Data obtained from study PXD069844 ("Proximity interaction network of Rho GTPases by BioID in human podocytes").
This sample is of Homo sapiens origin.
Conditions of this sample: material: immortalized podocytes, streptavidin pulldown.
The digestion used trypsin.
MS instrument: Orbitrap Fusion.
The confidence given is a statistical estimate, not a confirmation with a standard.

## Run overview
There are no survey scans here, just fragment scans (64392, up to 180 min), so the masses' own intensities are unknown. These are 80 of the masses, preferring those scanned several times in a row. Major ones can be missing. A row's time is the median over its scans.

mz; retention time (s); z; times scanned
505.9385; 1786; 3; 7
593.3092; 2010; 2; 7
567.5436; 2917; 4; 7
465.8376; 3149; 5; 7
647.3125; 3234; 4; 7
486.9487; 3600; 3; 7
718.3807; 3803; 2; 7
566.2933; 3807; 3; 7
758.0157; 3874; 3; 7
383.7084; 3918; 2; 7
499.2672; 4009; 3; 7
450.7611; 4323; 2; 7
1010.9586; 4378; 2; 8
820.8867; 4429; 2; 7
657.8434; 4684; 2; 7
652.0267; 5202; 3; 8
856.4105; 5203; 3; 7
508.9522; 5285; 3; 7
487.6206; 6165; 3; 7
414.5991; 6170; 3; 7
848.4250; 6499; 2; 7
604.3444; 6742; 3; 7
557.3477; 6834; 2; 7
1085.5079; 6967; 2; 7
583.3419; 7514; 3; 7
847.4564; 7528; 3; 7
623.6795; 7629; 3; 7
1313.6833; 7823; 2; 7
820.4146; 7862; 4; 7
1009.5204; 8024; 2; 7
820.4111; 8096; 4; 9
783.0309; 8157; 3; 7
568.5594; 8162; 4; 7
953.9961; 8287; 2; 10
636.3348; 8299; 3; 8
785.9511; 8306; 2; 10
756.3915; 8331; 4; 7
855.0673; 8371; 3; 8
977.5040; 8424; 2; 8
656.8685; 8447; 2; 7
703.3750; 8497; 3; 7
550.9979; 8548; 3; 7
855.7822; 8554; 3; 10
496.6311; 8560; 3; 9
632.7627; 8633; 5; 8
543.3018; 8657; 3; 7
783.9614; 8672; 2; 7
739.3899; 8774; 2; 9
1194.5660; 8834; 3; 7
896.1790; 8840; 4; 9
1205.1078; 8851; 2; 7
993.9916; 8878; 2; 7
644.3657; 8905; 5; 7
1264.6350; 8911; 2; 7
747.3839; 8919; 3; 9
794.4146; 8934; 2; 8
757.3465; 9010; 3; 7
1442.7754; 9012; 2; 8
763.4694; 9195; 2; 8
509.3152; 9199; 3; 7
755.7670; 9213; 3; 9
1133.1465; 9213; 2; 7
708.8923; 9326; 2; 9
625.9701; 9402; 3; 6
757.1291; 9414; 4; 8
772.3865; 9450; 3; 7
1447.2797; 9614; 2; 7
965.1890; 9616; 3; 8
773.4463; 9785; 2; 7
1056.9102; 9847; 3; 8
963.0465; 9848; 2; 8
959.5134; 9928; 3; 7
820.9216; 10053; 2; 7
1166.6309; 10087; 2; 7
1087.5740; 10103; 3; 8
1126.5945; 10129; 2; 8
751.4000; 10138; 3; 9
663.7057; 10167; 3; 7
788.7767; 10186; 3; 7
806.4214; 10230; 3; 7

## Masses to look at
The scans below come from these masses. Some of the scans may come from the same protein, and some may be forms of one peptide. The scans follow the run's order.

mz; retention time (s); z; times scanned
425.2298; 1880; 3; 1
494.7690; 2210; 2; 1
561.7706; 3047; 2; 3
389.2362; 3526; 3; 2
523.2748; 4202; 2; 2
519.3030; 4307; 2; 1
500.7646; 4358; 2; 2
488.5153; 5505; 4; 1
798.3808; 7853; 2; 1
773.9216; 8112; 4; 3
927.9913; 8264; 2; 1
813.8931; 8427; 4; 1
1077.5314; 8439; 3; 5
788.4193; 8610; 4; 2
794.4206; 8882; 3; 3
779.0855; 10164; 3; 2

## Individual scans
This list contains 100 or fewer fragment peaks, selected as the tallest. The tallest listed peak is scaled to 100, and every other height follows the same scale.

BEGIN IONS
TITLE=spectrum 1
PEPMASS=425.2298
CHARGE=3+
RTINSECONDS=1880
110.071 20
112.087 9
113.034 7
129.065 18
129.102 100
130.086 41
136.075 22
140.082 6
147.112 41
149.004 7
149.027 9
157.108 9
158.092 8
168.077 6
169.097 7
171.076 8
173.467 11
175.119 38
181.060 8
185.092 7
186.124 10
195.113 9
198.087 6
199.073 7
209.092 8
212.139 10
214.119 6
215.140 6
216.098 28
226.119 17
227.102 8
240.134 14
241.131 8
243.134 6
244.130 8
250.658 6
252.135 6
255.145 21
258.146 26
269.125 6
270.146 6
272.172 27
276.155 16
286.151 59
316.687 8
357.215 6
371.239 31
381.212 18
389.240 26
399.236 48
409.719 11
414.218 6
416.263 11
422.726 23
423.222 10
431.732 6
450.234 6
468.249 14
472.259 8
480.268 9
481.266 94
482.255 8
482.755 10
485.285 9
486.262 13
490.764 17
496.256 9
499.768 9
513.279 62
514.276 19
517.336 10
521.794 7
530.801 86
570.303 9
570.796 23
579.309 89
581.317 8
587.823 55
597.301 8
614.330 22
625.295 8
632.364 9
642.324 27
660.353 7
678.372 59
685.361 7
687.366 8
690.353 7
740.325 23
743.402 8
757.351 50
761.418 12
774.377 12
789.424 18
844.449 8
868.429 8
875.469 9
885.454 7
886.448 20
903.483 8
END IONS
Match: RELNEDKLEK (prob. 99%)
Annotated peaks: {"112.087": "R-NH3 immonium", "129.102": "y1-H2O", "130.086": "y1-NH3", "147.112": "y1", "250.658": "y4-NH3(2+)", "258.146": "y2-H2O", "269.125": "b2-NH3", "276.155": "y2", "286.151": "b2", "316.687": "y5(2+)", "357.215": "internal DKL", "371.239": "a3", "381.212": "y6(2+)", "389.240": "y3", "399.236": "b3", "485.285": "a4", "486.262": "y8-NH3(2+)", "490.764": "b8-H2O(2+)", "496.256": "b4-NH3", "499.768": "b8(2+)", "513.279": "b4", "517.336": "y4", "614.330": "a5", "625.295": "b5-NH3", "632.364": "y5", "642.324": "b5", "740.325": "b6-NH3", "743.402": "y6-H2O", "757.351": "b6", "868.429": "b7-NH3", "885.454": "b7"}

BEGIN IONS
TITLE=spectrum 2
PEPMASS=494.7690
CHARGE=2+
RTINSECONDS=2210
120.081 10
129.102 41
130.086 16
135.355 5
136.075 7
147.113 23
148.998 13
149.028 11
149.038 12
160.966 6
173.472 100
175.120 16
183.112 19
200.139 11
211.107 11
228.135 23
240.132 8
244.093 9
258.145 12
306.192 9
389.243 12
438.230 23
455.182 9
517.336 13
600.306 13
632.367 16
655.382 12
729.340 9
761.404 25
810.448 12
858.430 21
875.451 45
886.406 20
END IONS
Compared with scan 1, this peptide measures about 285.14 Da lighter. Shared peaks include that scan's y1, y3, y4 and y5. Shifted by that mass: scan 1's b4 to 228.135 (b2 here), b7 to 600.306 (b5 here).
Match: LNEDKLEK (prob. 99%)
Annotated peaks: {"129.102": "y1-H2O", "130.086": "y1-NH3", "147.113": "y1", "200.139": "a2", "211.107": "b2-NH3", "228.135": "b2", "244.093": "internal NE", "258.145": "y2-H2O", "389.243": "y3", "438.230": "y7(2+)", "455.182": "b4-NH3", "517.336": "y4", "600.306": "b5", "632.367": "y5", "761.404": "y6", "858.430": "y7-NH3", "875.451": "y7"}

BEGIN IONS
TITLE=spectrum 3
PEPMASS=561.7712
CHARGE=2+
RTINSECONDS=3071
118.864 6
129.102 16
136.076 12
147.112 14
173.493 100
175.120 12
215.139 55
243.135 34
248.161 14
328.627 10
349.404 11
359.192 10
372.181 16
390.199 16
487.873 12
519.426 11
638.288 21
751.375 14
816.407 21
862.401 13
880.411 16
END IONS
Match: LEELTM[Oxidation]DGAK (prob. 99%)
Annotated peaks: {"129.102": "y1-H2O", "147.112": "y1", "215.139": "a2", "243.135": "b2", "372.181": "b3", "390.199": "y4", "638.288": "y6", "751.375": "y7", "862.401": "y8-H2O", "880.411": "y8"}

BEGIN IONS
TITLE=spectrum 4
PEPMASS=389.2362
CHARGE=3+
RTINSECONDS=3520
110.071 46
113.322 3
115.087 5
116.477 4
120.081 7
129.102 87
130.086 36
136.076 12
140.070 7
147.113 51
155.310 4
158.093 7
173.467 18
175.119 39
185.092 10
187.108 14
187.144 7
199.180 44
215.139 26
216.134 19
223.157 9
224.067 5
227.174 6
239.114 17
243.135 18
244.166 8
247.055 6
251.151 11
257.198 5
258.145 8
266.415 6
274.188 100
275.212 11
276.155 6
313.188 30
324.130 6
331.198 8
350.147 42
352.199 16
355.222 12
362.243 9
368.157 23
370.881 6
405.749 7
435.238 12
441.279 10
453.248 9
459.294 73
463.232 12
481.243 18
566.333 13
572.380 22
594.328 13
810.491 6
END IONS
Match: LLETHLPSKK (prob. 99%)
Annotated peaks: {"110.071": "H immonium", "129.102": "y1-H2O", "130.086": "y1-NH3", "147.113": "y1", "199.180": "a2", "227.174": "b2", "257.198": "y2-H2O", "275.212": "y2", "313.188": "internal PSK", "350.147": "internal ETH-H2O", "352.199": "internal THL", "355.222": "y6(2+)", "362.243": "y3", "368.157": "internal ETH", "405.749": "y7(2+)", "435.238": "internal HLPS", "441.279": "y4-H2O", "459.294": "y4", "481.243": "internal LETH", "566.333": "a5", "572.380": "y5", "594.328": "b5", "810.491": "y7"}

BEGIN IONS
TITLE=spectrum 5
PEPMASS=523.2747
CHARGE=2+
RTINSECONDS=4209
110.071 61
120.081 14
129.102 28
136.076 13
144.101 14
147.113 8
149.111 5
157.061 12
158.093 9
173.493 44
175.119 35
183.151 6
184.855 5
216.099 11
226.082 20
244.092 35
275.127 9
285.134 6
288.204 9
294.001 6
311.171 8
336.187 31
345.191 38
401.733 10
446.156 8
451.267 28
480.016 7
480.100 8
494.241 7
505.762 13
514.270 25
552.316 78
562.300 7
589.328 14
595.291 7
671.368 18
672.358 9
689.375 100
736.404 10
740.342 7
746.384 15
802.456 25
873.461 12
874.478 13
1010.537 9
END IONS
Match: [Formyl]-QSLHTYLR (prob. 90%)
Annotated peaks: {"110.071": "H immonium", "136.076": "Y immonium", "157.061": "b1", "158.093": "y1-NH3", "175.119": "y1", "216.099": "a2", "226.082": "b2-H2O", "244.092": "b2", "288.204": "y2", "336.187": "y5-H2O(2+)", "345.191": "y5(2+)", "401.733": "y6(2+)", "451.267": "y3", "494.241": "b4", "514.270": "parent-H2O(2+)", "552.316": "y4", "595.291": "b5", "671.368": "y5-H2O", "689.375": "y5", "740.342": "b6-H2O", "802.456": "y6"}

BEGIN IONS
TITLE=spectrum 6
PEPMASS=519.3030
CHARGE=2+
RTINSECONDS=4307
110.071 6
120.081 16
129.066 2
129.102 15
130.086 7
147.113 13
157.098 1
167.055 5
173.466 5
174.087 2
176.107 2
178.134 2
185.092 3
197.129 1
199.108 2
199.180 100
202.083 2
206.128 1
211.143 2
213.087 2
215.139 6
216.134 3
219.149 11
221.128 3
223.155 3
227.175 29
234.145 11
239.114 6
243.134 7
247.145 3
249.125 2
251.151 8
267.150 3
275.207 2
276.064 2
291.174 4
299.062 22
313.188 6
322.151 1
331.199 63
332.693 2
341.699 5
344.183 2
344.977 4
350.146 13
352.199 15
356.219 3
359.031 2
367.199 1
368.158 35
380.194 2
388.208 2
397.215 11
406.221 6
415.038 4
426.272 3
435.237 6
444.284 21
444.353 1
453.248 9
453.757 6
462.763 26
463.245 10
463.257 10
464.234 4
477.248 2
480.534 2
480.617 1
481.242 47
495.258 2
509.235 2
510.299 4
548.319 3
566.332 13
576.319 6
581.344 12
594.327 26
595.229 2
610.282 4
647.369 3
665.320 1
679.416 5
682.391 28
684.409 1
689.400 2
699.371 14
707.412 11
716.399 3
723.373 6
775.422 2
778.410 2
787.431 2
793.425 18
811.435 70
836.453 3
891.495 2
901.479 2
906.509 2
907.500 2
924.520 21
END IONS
Relative to scan 4, this peptide measures about 128.10 Da lighter. Shared peaks include scan 4's b2, b5 and y1. Shifted by that mass, divided by the ion's charge: scan 4's y3 to 234.145 (y2 here), y4 to 331.199 (y3 here), y5 to 444.284 (y4 here), y6(2+) to 291.174 (y5(2+) here), y7 to 682.391 (y6 here).
Match: LLETHLPSK (prob. 99%)
Annotated peaks: {"110.071": "H immonium", "129.102": "y1-H2O", "130.086": "y1-NH3", "147.113": "y1", "157.098": "internal PS-CO", "185.092": "internal PS", "199.180": "a2", "211.143": "internal LP", "215.139": "internal LE-CO", "216.134": "y2-H2O", "223.155": "internal HL-CO", "227.175": "b2", "234.145": "y2", "239.114": "internal TH", "243.134": "internal LE", "251.151": "internal HL", "291.174": "y5(2+)", "313.188": "y3-H2O", "331.199": "y3", "332.693": "y6-H2O(2+)", "341.699": "y6(2+)", "344.183": "internal LET", "350.146": "internal ETH-H2O", "352.199": "internal THL", "356.219": "b3", "368.158": "internal ETH", "397.215": "y7-H2O(2+)", "406.221": "y7(2+)", "426.272": "y4-H2O", "435.237": "internal HLPS", "444.284": "y4", "453.757": "y8-H2O(2+)", "462.763": "y8(2+)", "481.242": "internal LETH", "510.299": "parent-H2O(2+)", "566.332": "a5", "576.319": "b5-H2O", "581.344": "y5", "594.327": "b5", "679.416": "a6", "682.391": "y6", "689.400": "b6-H2O", "707.412": "b6", "793.425": "y7-H2O", "811.435": "y7", "891.495": "b8", "906.509": "y8-H2O", "907.500": "y8-NH3", "924.520": "y8"}

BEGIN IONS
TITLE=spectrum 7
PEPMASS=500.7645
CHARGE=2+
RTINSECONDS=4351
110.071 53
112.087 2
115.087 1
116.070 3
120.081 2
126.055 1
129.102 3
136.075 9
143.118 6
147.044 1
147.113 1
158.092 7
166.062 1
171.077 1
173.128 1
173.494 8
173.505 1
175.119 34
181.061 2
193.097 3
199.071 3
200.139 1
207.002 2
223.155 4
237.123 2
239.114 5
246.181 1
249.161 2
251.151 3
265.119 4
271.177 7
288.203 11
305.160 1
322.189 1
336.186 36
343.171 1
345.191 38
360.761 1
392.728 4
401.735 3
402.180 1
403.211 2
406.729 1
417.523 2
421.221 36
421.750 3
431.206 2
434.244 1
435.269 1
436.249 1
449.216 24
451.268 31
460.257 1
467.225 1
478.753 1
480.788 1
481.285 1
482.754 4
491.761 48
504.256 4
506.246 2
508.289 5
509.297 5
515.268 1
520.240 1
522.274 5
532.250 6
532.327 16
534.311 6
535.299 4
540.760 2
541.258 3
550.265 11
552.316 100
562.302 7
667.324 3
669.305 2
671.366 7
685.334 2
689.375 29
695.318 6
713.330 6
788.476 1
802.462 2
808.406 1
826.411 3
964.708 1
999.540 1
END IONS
Against scan 5, the neutral mass is about 45.02 Da lighter. The peaks in common include scan 5's y1, y2, y3, y4, y5, y5(2+), y6 and y6(2+). Moved by the same mass: scan 5's b2 to 199.071, b4 to 449.216, b5 to 550.265.
Match: [Gln->pyro-Glu]-QSLHTYLR (prob. 99%)
Annotated peaks: {"110.071": "H immonium", "112.087": "R-NH3 immonium", "136.075": "Y immonium", "158.092": "y1-NH3", "171.077": "a2", "175.119": "y1", "181.061": "b2-H2O", "199.071": "b2", "223.155": "internal LH-CO", "237.123": "internal TY-CO", "239.114": "internal HT", "251.151": "internal LH", "265.119": "internal TY", "271.177": "y2-NH3", "288.203": "y2", "336.186": "y5-H2O(2+)", "345.191": "y5(2+)", "392.728": "y6-H2O(2+)", "401.735": "y6(2+)", "402.180": "internal HTY", "421.221": "a4", "431.206": "b4-H2O", "434.244": "y3-NH3", "436.249": "y7-H2O(2+)", "449.216": "b4", "451.268": "y3", "491.761": "parent-H2O(2+)", "532.250": "b5-H2O", "534.311": "y4-H2O", "550.265": "b5", "552.316": "y4", "671.366": "y5-H2O", "685.334": "a6", "689.375": "y5", "695.318": "b6-H2O", "713.330": "b6", "802.462": "y6", "808.406": "b7-H2O", "826.411": "b7"}

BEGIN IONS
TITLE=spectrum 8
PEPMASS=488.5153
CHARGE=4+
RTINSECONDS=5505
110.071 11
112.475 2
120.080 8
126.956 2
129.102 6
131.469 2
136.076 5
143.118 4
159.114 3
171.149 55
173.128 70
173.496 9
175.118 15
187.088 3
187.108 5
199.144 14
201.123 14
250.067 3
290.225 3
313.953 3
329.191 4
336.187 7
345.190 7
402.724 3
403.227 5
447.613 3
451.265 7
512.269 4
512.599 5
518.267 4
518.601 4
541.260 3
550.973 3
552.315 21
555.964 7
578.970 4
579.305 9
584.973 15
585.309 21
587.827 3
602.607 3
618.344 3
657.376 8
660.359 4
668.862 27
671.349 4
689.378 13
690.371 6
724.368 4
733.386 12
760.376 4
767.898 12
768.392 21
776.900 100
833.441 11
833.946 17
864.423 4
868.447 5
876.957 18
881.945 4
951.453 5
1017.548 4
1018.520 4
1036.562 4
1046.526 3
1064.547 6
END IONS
Against scan 5, this peptide measures about 905.50 Da heavier. Shared peaks include that scan's y1, y3, y4, y5 and y5(2+).
Match: VVSLSEYRQSLHTYLR (prob. 99%)
Annotated peaks: {"110.071": "H immonium", "136.076": "Y immonium", "159.114": "internal VS-CO", "171.149": "a2", "173.128": "internal SL-CO", "175.118": "y1", "187.108": "internal VS", "199.144": "b2", "201.123": "internal SL", "336.187": "y5-H2O(2+)", "345.190": "y5(2+)", "451.265": "y3", "518.267": "y12(3+)", "518.601": "y12(3+) isotope", "552.315": "y4", "555.964": "y13(3+)", "584.973": "y14(3+)", "585.309": "y14(3+) isotope", "668.862": "y10(2+)", "689.378": "y5", "733.386": "y11(2+)", "767.898": "y12-H2O(2+)", "768.392": "y12-NH3(2+)", "776.900": "y12(2+)", "833.441": "y13(2+)", "833.946": "y13(2+) isotope", "868.447": "y14-NH3(2+)", "876.957": "y14(2+)", "1017.548": "y8"}

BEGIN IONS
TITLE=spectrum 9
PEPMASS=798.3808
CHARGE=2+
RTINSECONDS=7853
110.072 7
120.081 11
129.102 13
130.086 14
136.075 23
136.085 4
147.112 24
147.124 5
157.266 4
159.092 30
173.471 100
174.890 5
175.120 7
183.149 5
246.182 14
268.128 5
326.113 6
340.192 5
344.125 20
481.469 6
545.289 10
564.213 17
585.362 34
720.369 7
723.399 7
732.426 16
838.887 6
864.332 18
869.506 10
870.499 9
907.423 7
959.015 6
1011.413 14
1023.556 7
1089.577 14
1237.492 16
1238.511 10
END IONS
Match: [Formyl]-EWYGYHFPELVK (prob. 90%)
Annotated peaks: {"110.072": "H immonium", "120.081": "F immonium", "129.102": "y1-H2O", "130.086": "y1-NH3", "136.075": "Y immonium", "147.112": "y1", "159.092": "W immonium", "246.182": "y2", "326.113": "b2-H2O", "344.125": "b2", "545.289": "y9(2+)", "564.213": "b4", "585.362": "y5", "732.426": "y6", "864.332": "b6", "1011.413": "b7", "1089.577": "y9", "1237.492": "b9"}

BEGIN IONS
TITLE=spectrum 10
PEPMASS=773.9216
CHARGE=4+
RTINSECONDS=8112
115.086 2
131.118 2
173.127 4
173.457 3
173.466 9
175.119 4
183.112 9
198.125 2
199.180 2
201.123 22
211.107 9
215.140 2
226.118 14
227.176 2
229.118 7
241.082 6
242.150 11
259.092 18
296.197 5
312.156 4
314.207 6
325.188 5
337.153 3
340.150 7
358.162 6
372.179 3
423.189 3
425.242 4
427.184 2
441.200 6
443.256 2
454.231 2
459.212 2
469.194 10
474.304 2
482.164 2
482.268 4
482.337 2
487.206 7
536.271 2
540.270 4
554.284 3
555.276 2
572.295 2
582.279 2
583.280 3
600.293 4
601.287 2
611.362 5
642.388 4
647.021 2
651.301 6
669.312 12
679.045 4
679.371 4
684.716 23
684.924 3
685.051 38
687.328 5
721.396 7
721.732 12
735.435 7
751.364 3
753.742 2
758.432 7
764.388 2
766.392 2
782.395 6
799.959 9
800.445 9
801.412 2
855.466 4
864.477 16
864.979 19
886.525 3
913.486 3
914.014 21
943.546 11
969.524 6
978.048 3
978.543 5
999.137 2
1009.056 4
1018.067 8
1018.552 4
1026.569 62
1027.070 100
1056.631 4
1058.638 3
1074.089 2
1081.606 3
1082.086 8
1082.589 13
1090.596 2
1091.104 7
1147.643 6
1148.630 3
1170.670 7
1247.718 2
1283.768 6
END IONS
Match: EVEEISLLQPQVEESVLNLGKFHSIVR (prob. 99%)
Annotated peaks: {"175.119": "y1", "198.125": "internal QP-CO", "199.180": "internal LL-CO", "201.123": "a2", "211.107": "b2-H2O", "226.118": "internal QP", "227.176": "internal LL", "229.118": "b2", "241.082": "internal EE-H2O", "242.150": "internal LQ", "259.092": "internal EE", "296.197": "internal ISL-H2O", "314.207": "internal ISL", "325.188": "internal PQV", "340.150": "b3-H2O", "358.162": "b3", "372.179": "internal EEI", "454.231": "internal PQVE", "459.212": "a4", "469.194": "b4-H2O", "474.304": "y4", "487.206": "b4", "572.295": "a5", "582.279": "b5-H2O", "600.293": "b5", "611.362": "y5", "642.388": "y11(2+)", "669.312": "b6-H2O", "684.716": "y18(3+)", "685.051": "y18(3+) isotope", "687.328": "b6", "735.435": "y13(2+)", "758.432": "y6", "782.395": "b7-H2O", "799.959": "y14(2+)", "855.466": "y15-H2O(2+)", "864.477": "y15(2+)", "864.979": "y15(2+) isotope", "886.525": "y7", "913.486": "b8", "914.014": "y16(2+)", "943.546": "y8", "969.524": "y17-NH3(2+)", "978.048": "y17(2+)", "978.543": "y17(2+) isotope", "1018.067": "y18-NH3(2+)", "1026.569": "y18(2+)", "1027.070": "y18(2+) isotope", "1056.631": "y9", "1081.606": "y19-H2O(2+)", "1082.086": "y19-NH3(2+)", "1082.589": "y19-NH3(2+) isotope", "1090.596": "y19(2+)", "1170.670": "y10", "1283.768": "y11"}

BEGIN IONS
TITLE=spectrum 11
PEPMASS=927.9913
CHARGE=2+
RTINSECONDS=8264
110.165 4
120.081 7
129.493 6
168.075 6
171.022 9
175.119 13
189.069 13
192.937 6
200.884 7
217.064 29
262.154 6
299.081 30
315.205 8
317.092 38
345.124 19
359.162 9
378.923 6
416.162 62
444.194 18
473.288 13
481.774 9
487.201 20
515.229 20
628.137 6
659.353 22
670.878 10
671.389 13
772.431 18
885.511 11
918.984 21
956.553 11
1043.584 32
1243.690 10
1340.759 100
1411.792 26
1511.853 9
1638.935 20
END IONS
Match: M[Oxidation]S[Dehydrated]QVAPSLSALIGEAVGAR (prob. 90%)
Annotated peaks: {"175.119": "y1", "189.069": "a2", "217.064": "b2", "345.124": "b3", "444.194": "b4", "473.288": "y5", "515.229": "b5", "659.353": "y7", "670.878": "y14(2+)", "772.431": "y8", "885.511": "y9", "918.984": "parent-H2O(2+)", "956.553": "y10", "1043.584": "y11", "1243.690": "y13", "1340.759": "y14", "1411.792": "y15", "1638.935": "y17"}

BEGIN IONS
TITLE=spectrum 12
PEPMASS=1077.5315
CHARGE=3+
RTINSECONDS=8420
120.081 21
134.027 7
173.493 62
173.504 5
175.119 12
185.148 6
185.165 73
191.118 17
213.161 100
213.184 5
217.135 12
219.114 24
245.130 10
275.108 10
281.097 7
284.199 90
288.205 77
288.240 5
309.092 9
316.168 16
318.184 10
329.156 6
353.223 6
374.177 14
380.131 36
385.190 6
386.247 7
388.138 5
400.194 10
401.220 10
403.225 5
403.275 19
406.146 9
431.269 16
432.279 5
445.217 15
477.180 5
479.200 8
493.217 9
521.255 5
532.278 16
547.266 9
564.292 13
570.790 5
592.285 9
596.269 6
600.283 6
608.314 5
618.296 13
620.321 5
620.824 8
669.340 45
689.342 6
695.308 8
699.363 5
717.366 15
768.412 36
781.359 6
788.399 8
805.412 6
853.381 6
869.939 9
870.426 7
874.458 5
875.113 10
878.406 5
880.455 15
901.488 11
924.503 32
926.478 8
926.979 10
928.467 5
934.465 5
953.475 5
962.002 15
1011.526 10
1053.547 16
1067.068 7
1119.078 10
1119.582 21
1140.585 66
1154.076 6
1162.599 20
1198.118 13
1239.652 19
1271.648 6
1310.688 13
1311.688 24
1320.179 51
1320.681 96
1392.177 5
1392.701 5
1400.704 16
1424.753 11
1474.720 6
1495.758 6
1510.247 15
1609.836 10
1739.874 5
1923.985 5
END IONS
Match: LVAFC[Carboxymethyl]PFASSQVALENANAVSEGVVHEDLR (prob. 99%)
Annotated peaks: {"120.081": "F immonium", "175.119": "y1", "185.165": "a2", "213.161": "b2", "217.135": "internal PF-CO", "219.114": "internal AF", "245.130": "internal PF", "281.097": "internal FC[Carboxymethyl]-CO", "284.199": "b3", "288.205": "y2", "309.092": "internal FC[Carboxymethyl]", "316.168": "internal PFA", "318.184": "internal VAF", "380.131": "internal AFC[Carboxymethyl]", "403.225": "y3", "403.275": "a4", "406.146": "internal FC[Carboxymethyl]P", "431.269": "b4", "479.200": "internal VAFC[Carboxymethyl]", "532.278": "y4", "564.292": "a5", "570.790": "y10(2+)", "592.285": "b5", "618.296": "internal PFASSQ", "620.321": "y11(2+)", "669.340": "y5", "689.342": "b6", "768.412": "y6", "805.412": "y15(2+)", "869.939": "y16(2+)", "924.503": "y8", "926.478": "y17(2+)", "926.979": "y17(2+) isotope", "953.475": "y18-NH3(2+)", "962.002": "y18(2+)", "1011.526": "y19(2+)", "1053.547": "y9", "1067.068": "y20-NH3(2+)", "1119.078": "y21(2+)", "1119.582": "y21(2+) isotope", "1140.585": "y10", "1154.076": "y22-NH3(2+)", "1162.599": "y22(2+)", "1198.118": "y23(2+)", "1239.652": "y11", "1271.648": "y24(2+)", "1310.688": "y12", "1320.179": "y25(2+)", "1320.681": "y25(2+) isotope", "1392.177": "y26-NH3(2+)", "1400.704": "y26(2+)", "1424.753": "y13", "1495.758": "y14", "1609.836": "y15"}

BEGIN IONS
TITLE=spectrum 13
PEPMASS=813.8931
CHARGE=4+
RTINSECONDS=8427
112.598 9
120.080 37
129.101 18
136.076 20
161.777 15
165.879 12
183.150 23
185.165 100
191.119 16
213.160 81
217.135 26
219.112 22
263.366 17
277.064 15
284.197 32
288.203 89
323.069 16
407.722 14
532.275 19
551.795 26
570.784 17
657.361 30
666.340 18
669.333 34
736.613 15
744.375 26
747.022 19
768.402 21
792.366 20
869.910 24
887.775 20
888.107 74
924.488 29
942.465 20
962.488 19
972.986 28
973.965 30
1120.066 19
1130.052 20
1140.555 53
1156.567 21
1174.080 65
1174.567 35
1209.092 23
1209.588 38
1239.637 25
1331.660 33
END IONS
Match: LVAFC[Carboxymethyl]PFASSQVALENANAVSEGVVHEDLR + a sodium ion in place of a proton (+21.982 Da) (site open) (prob. 40%); or something unlisted (prob. 60%)
Annotated peaks: {"120.080": "F immonium", "185.165": "a2", "191.119": "internal AF-CO", "213.160": "b2", "219.112": "internal AF", "284.197": "b3", "288.203": "y2", "532.275": "y4", "570.784": "y10(2+)", "669.333": "y5", "768.402": "y6", "887.775": "y25(3+)", "924.488": "y8", "972.986": "y18(2+)", "1130.052": "y21(2+)", "1140.555": "y10", "1209.092": "y23(2+)", "1209.588": "y23(2+) isotope", "1239.637": "y11"}

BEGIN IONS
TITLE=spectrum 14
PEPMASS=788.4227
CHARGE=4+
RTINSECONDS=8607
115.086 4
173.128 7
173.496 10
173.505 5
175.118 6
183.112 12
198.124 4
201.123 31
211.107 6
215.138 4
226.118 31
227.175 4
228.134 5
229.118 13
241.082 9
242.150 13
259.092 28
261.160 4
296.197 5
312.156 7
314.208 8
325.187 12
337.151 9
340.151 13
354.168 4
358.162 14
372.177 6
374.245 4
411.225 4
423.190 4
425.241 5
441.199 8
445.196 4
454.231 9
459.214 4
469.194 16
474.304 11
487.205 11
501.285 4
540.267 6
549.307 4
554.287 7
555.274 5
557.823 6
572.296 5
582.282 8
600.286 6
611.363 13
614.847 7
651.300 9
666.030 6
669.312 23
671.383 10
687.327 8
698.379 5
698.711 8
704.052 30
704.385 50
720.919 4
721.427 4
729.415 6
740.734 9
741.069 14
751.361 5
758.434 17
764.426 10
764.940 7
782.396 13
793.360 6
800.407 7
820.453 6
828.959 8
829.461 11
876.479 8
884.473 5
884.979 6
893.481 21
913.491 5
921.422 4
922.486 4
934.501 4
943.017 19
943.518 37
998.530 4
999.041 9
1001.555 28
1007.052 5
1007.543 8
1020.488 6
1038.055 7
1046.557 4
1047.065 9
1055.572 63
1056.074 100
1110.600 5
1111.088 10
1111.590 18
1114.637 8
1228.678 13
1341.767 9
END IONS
Against scan 10, this peptide measures about 58.00 Da heavier. The peaks in common include scan 10's b4, b5, b6, b8, y1, y4, y5 and y6. Moved by the same mass, divided by the ion's charge: that scan's y8 to 1001.555, y9 to 1114.637, y10 to 1228.678, y11 to 1341.767, y11(2+) to 671.383.
Match: EVEEISLLQPQVEESVLNLGK[Carboxymethyl]FHSIVR (prob. 75%); or something unlisted (prob. 25%)
Annotated peaks: {"175.118": "y1", "198.124": "internal QP-CO", "201.123": "a2", "211.107": "b2-H2O", "226.118": "internal QP", "227.175": "internal LL", "228.134": "internal QV", "229.118": "b2", "241.082": "internal EE-H2O", "242.150": "internal LQ", "259.092": "internal EE", "296.197": "internal ISL-H2O", "314.208": "internal ISL", "325.187": "internal PQV", "340.151": "b3-H2O", "354.168": "internal EEI-H2O", "358.162": "b3", "372.177": "internal EEI", "445.196": "internal VEES", "454.231": "internal PQVE", "469.194": "b4-H2O", "474.304": "y4", "487.205": "b4", "501.285": "y8(2+)", "549.307": "y9-NH3(2+)", "557.823": "y9(2+)", "572.296": "a5", "582.282": "b5-H2O", "600.286": "b5", "611.363": "y5", "614.847": "y10(2+)", "669.312": "b6-H2O", "671.383": "y11(2+)", "687.327": "b6", "704.052": "y18(3+)", "704.385": "y18(3+) isotope", "720.919": "y12(2+)", "721.427": "y12(2+) isotope", "758.434": "y6", "764.426": "y13(2+)", "782.396": "b7-H2O", "800.407": "b7", "820.453": "y14-NH3(2+)", "828.959": "y14(2+)", "829.461": "y14(2+) isotope", "884.473": "y15-H2O(2+)", "884.979": "y15-NH3(2+)", "893.481": "y15(2+)", "913.491": "b8", "934.501": "y16-NH3(2+)", "943.017": "y16(2+)", "943.518": "y16(2+) isotope", "998.530": "y17-NH3(2+)", "1001.555": "y8", "1007.052": "y17(2+)", "1046.557": "y18-H2O(2+)", "1047.065": "y18-NH3(2+)", "1055.572": "y18(2+)", "1056.074": "y18(2+) isotope", "1110.600": "y19-H2O(2+)", "1111.088": "y19-NH3(2+)", "1111.590": "y19-NH3(2+) isotope", "1114.637": "y9", "1228.678": "y10", "1341.767": "y11"}

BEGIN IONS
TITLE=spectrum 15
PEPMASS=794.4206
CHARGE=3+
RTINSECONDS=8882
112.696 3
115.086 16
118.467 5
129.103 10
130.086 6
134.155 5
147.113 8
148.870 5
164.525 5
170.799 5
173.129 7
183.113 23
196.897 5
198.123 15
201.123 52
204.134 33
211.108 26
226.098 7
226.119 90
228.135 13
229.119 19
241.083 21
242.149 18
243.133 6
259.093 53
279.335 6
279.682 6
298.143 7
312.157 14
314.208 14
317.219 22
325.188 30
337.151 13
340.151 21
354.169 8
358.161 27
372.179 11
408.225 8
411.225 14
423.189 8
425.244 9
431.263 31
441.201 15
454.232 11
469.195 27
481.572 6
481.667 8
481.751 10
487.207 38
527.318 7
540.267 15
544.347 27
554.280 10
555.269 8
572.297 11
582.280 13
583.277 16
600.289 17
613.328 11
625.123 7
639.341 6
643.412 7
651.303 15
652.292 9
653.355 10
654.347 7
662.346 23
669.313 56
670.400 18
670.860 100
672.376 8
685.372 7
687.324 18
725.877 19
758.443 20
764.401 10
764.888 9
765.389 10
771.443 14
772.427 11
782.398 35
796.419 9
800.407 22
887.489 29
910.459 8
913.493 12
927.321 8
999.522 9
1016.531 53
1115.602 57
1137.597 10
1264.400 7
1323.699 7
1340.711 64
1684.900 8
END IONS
Compared with scan 10, the neutral mass is about 711.42 Da lighter. Recurring here: scan 10's b2, b3, b4, b5, b6 and b8. Shifted by that mass, divided by the ion's charge: scan 10's y18(2+) to 670.860 (y12(2+) here).
Match: EVEEISLLQPQVEES[Formyl]VLNLGK (prob. 90%)
Annotated peaks: {"129.103": "y1-H2O", "130.086": "y1-NH3", "147.113": "y1", "198.123": "internal QP-CO", "201.123": "a2", "204.134": "y2", "211.108": "b2-H2O", "226.119": "internal QP", "228.135": "internal QV", "229.119": "b2", "241.083": "internal EE-H2O", "242.149": "internal LQ", "243.133": "internal EI", "259.093": "internal EE", "314.208": "internal ISL", "317.219": "y3", "325.188": "internal PQV", "340.151": "b3-H2O", "354.169": "internal EEI-H2O", "358.161": "b3", "372.179": "internal EEI", "431.263": "y4", "454.232": "internal PQVE", "469.195": "b4-H2O", "487.207": "b4", "527.318": "y5-NH3", "544.347": "y5", "572.297": "a5", "582.280": "b5-H2O", "583.277": "internal PQVEE", "600.289": "b5", "613.328": "y11-H2O(2+)", "643.412": "y6", "662.346": "y12-NH3(2+)", "669.313": "b6-H2O", "670.860": "y12(2+)", "687.324": "b6", "725.877": "y13-H2O(2+)", "758.443": "y7", "782.398": "b7-H2O", "800.407": "b7", "887.489": "y8", "913.493": "b8", "1016.531": "y9", "1115.602": "y10", "1323.699": "y12-NH3", "1340.711": "y12"}

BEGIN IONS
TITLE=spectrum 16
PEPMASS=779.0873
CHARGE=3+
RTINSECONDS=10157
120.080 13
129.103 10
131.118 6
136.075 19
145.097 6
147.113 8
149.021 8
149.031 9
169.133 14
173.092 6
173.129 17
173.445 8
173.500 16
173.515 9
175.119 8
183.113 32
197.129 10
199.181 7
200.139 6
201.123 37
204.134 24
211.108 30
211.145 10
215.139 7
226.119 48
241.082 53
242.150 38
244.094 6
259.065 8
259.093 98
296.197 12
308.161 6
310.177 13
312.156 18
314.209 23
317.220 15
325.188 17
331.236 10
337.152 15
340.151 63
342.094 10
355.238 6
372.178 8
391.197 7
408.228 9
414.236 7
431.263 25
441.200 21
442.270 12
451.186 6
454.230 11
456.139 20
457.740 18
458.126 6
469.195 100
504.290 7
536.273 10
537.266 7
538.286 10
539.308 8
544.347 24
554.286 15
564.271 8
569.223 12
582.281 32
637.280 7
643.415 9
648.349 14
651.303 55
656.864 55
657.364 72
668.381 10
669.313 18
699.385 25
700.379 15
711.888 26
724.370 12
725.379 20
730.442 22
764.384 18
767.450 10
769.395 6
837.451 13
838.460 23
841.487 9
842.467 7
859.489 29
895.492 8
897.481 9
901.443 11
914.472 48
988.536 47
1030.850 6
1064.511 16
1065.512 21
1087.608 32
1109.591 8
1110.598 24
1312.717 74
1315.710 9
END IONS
Match: EVEE[Dehydrated]ISLLQPQVEESVLNLGK (prob. 40%); or EVE[Dehydrated]EISLLQPQVEESVLNLGK (prob. 25%); or E[Dehydrated]VEEISLLQPQVEESVLNLGK (prob. 25%)
The site of the modification is ambiguous.
Annotated peaks, taking the likeliest candidate: {"129.103": "y1-H2O", "147.113": "y1", "201.123": "a2", "204.134": "y2", "211.108": "b2-H2O", "226.119": "internal QP", "241.082": "internal EE[Dehydrated]", "242.150": "internal LQ", "259.093": "internal EE", "296.197": "internal ISL-H2O", "312.156": "internal E[Dehydrated]IS", "314.209": "internal ISL", "317.220": "y3", "325.188": "internal PQV", "340.151": "b3-H2O", "355.238": "internal LLQ", "414.236": "y4-NH3", "431.263": "y4", "441.200": "a4", "442.270": "internal SLLQ", "451.186": "b4-H2O", "454.230": "internal PQVE", "469.195": "b4", "544.347": "y5", "554.286": "a5", "564.271": "b5-H2O", "582.281": "b5", "643.415": "y6", "648.349": "y12-NH3(2+)", "651.303": "b6-H2O", "656.864": "y12(2+)", "657.364": "y12(2+) isotope", "669.313": "b6", "711.888": "y13-H2O(2+)", "730.442": "y7", "764.384": "b7-H2O", "841.487": "y8-H2O", "842.467": "y8-NH3", "859.489": "y8", "988.536": "y9", "1087.608": "y10", "1312.717": "y12"}

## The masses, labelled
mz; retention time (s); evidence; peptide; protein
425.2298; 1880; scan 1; RELNEDKLEK; NOP56
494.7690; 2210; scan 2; LNEDKLEK; NOP56 (or a close relative)
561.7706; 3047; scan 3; LEELTM[Oxidation]DGAK; NOP56
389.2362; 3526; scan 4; LLETHLPSKK; NOP56
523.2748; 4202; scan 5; [Formyl]-QSLHTYLR; NOP56
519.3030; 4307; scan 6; LLETHLPSK; NOP56
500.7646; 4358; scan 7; [Gln->pyro-Glu]-QSLHTYLR; NOP56
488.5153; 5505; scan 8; VVSLSEYRQSLHTYLR; NOP56
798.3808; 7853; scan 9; [Formyl]-EWYGYHFPELVK; NOP56
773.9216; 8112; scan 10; EVEEISLLQPQVEESVLNLGKFHSIVR; NOP56
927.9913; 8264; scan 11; M[Oxidation]S[Dehydrated]QVAPSLSALIGEAVGAR; NOP56
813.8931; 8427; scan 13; LVAFC[Carboxymethyl]PFASSQVALENANAVSEGVVHEDLR plus a sodium ion in place of a proton (+21.982 Da), site not determined (only a guess); NOP56, if the peptide is right
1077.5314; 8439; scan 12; LVAFC[Carboxymethyl]PFASSQVALENANAVSEGVVHEDLR; NOP56
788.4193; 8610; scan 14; EVEEISLLQPQVEESVLNLGK[Carboxymethyl]FHSIVR (uncertain); NOP56, if the peptide is right
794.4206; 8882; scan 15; EVEEISLLQPQVEES[Formyl]VLNLGK; NOP56
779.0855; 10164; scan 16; EVEE[Dehydrated]ISLLQPQVEESVLNLGK (site uncertain); NOP56

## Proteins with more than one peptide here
- Scans 1, 2, 3, 4, 5, 6, 7, 8, 9, 10, 11, 12, 15 and 16: 12 peptides of Nucleolar protein 56 (NOP56, O00567). These scans cover residues 21-77, 79-88, 191-202, 221-240, 271-286 and 289-307 of its 594 residues. 1 of the peptides could also come from a close relative. Scans 13 and 14 may belong here too.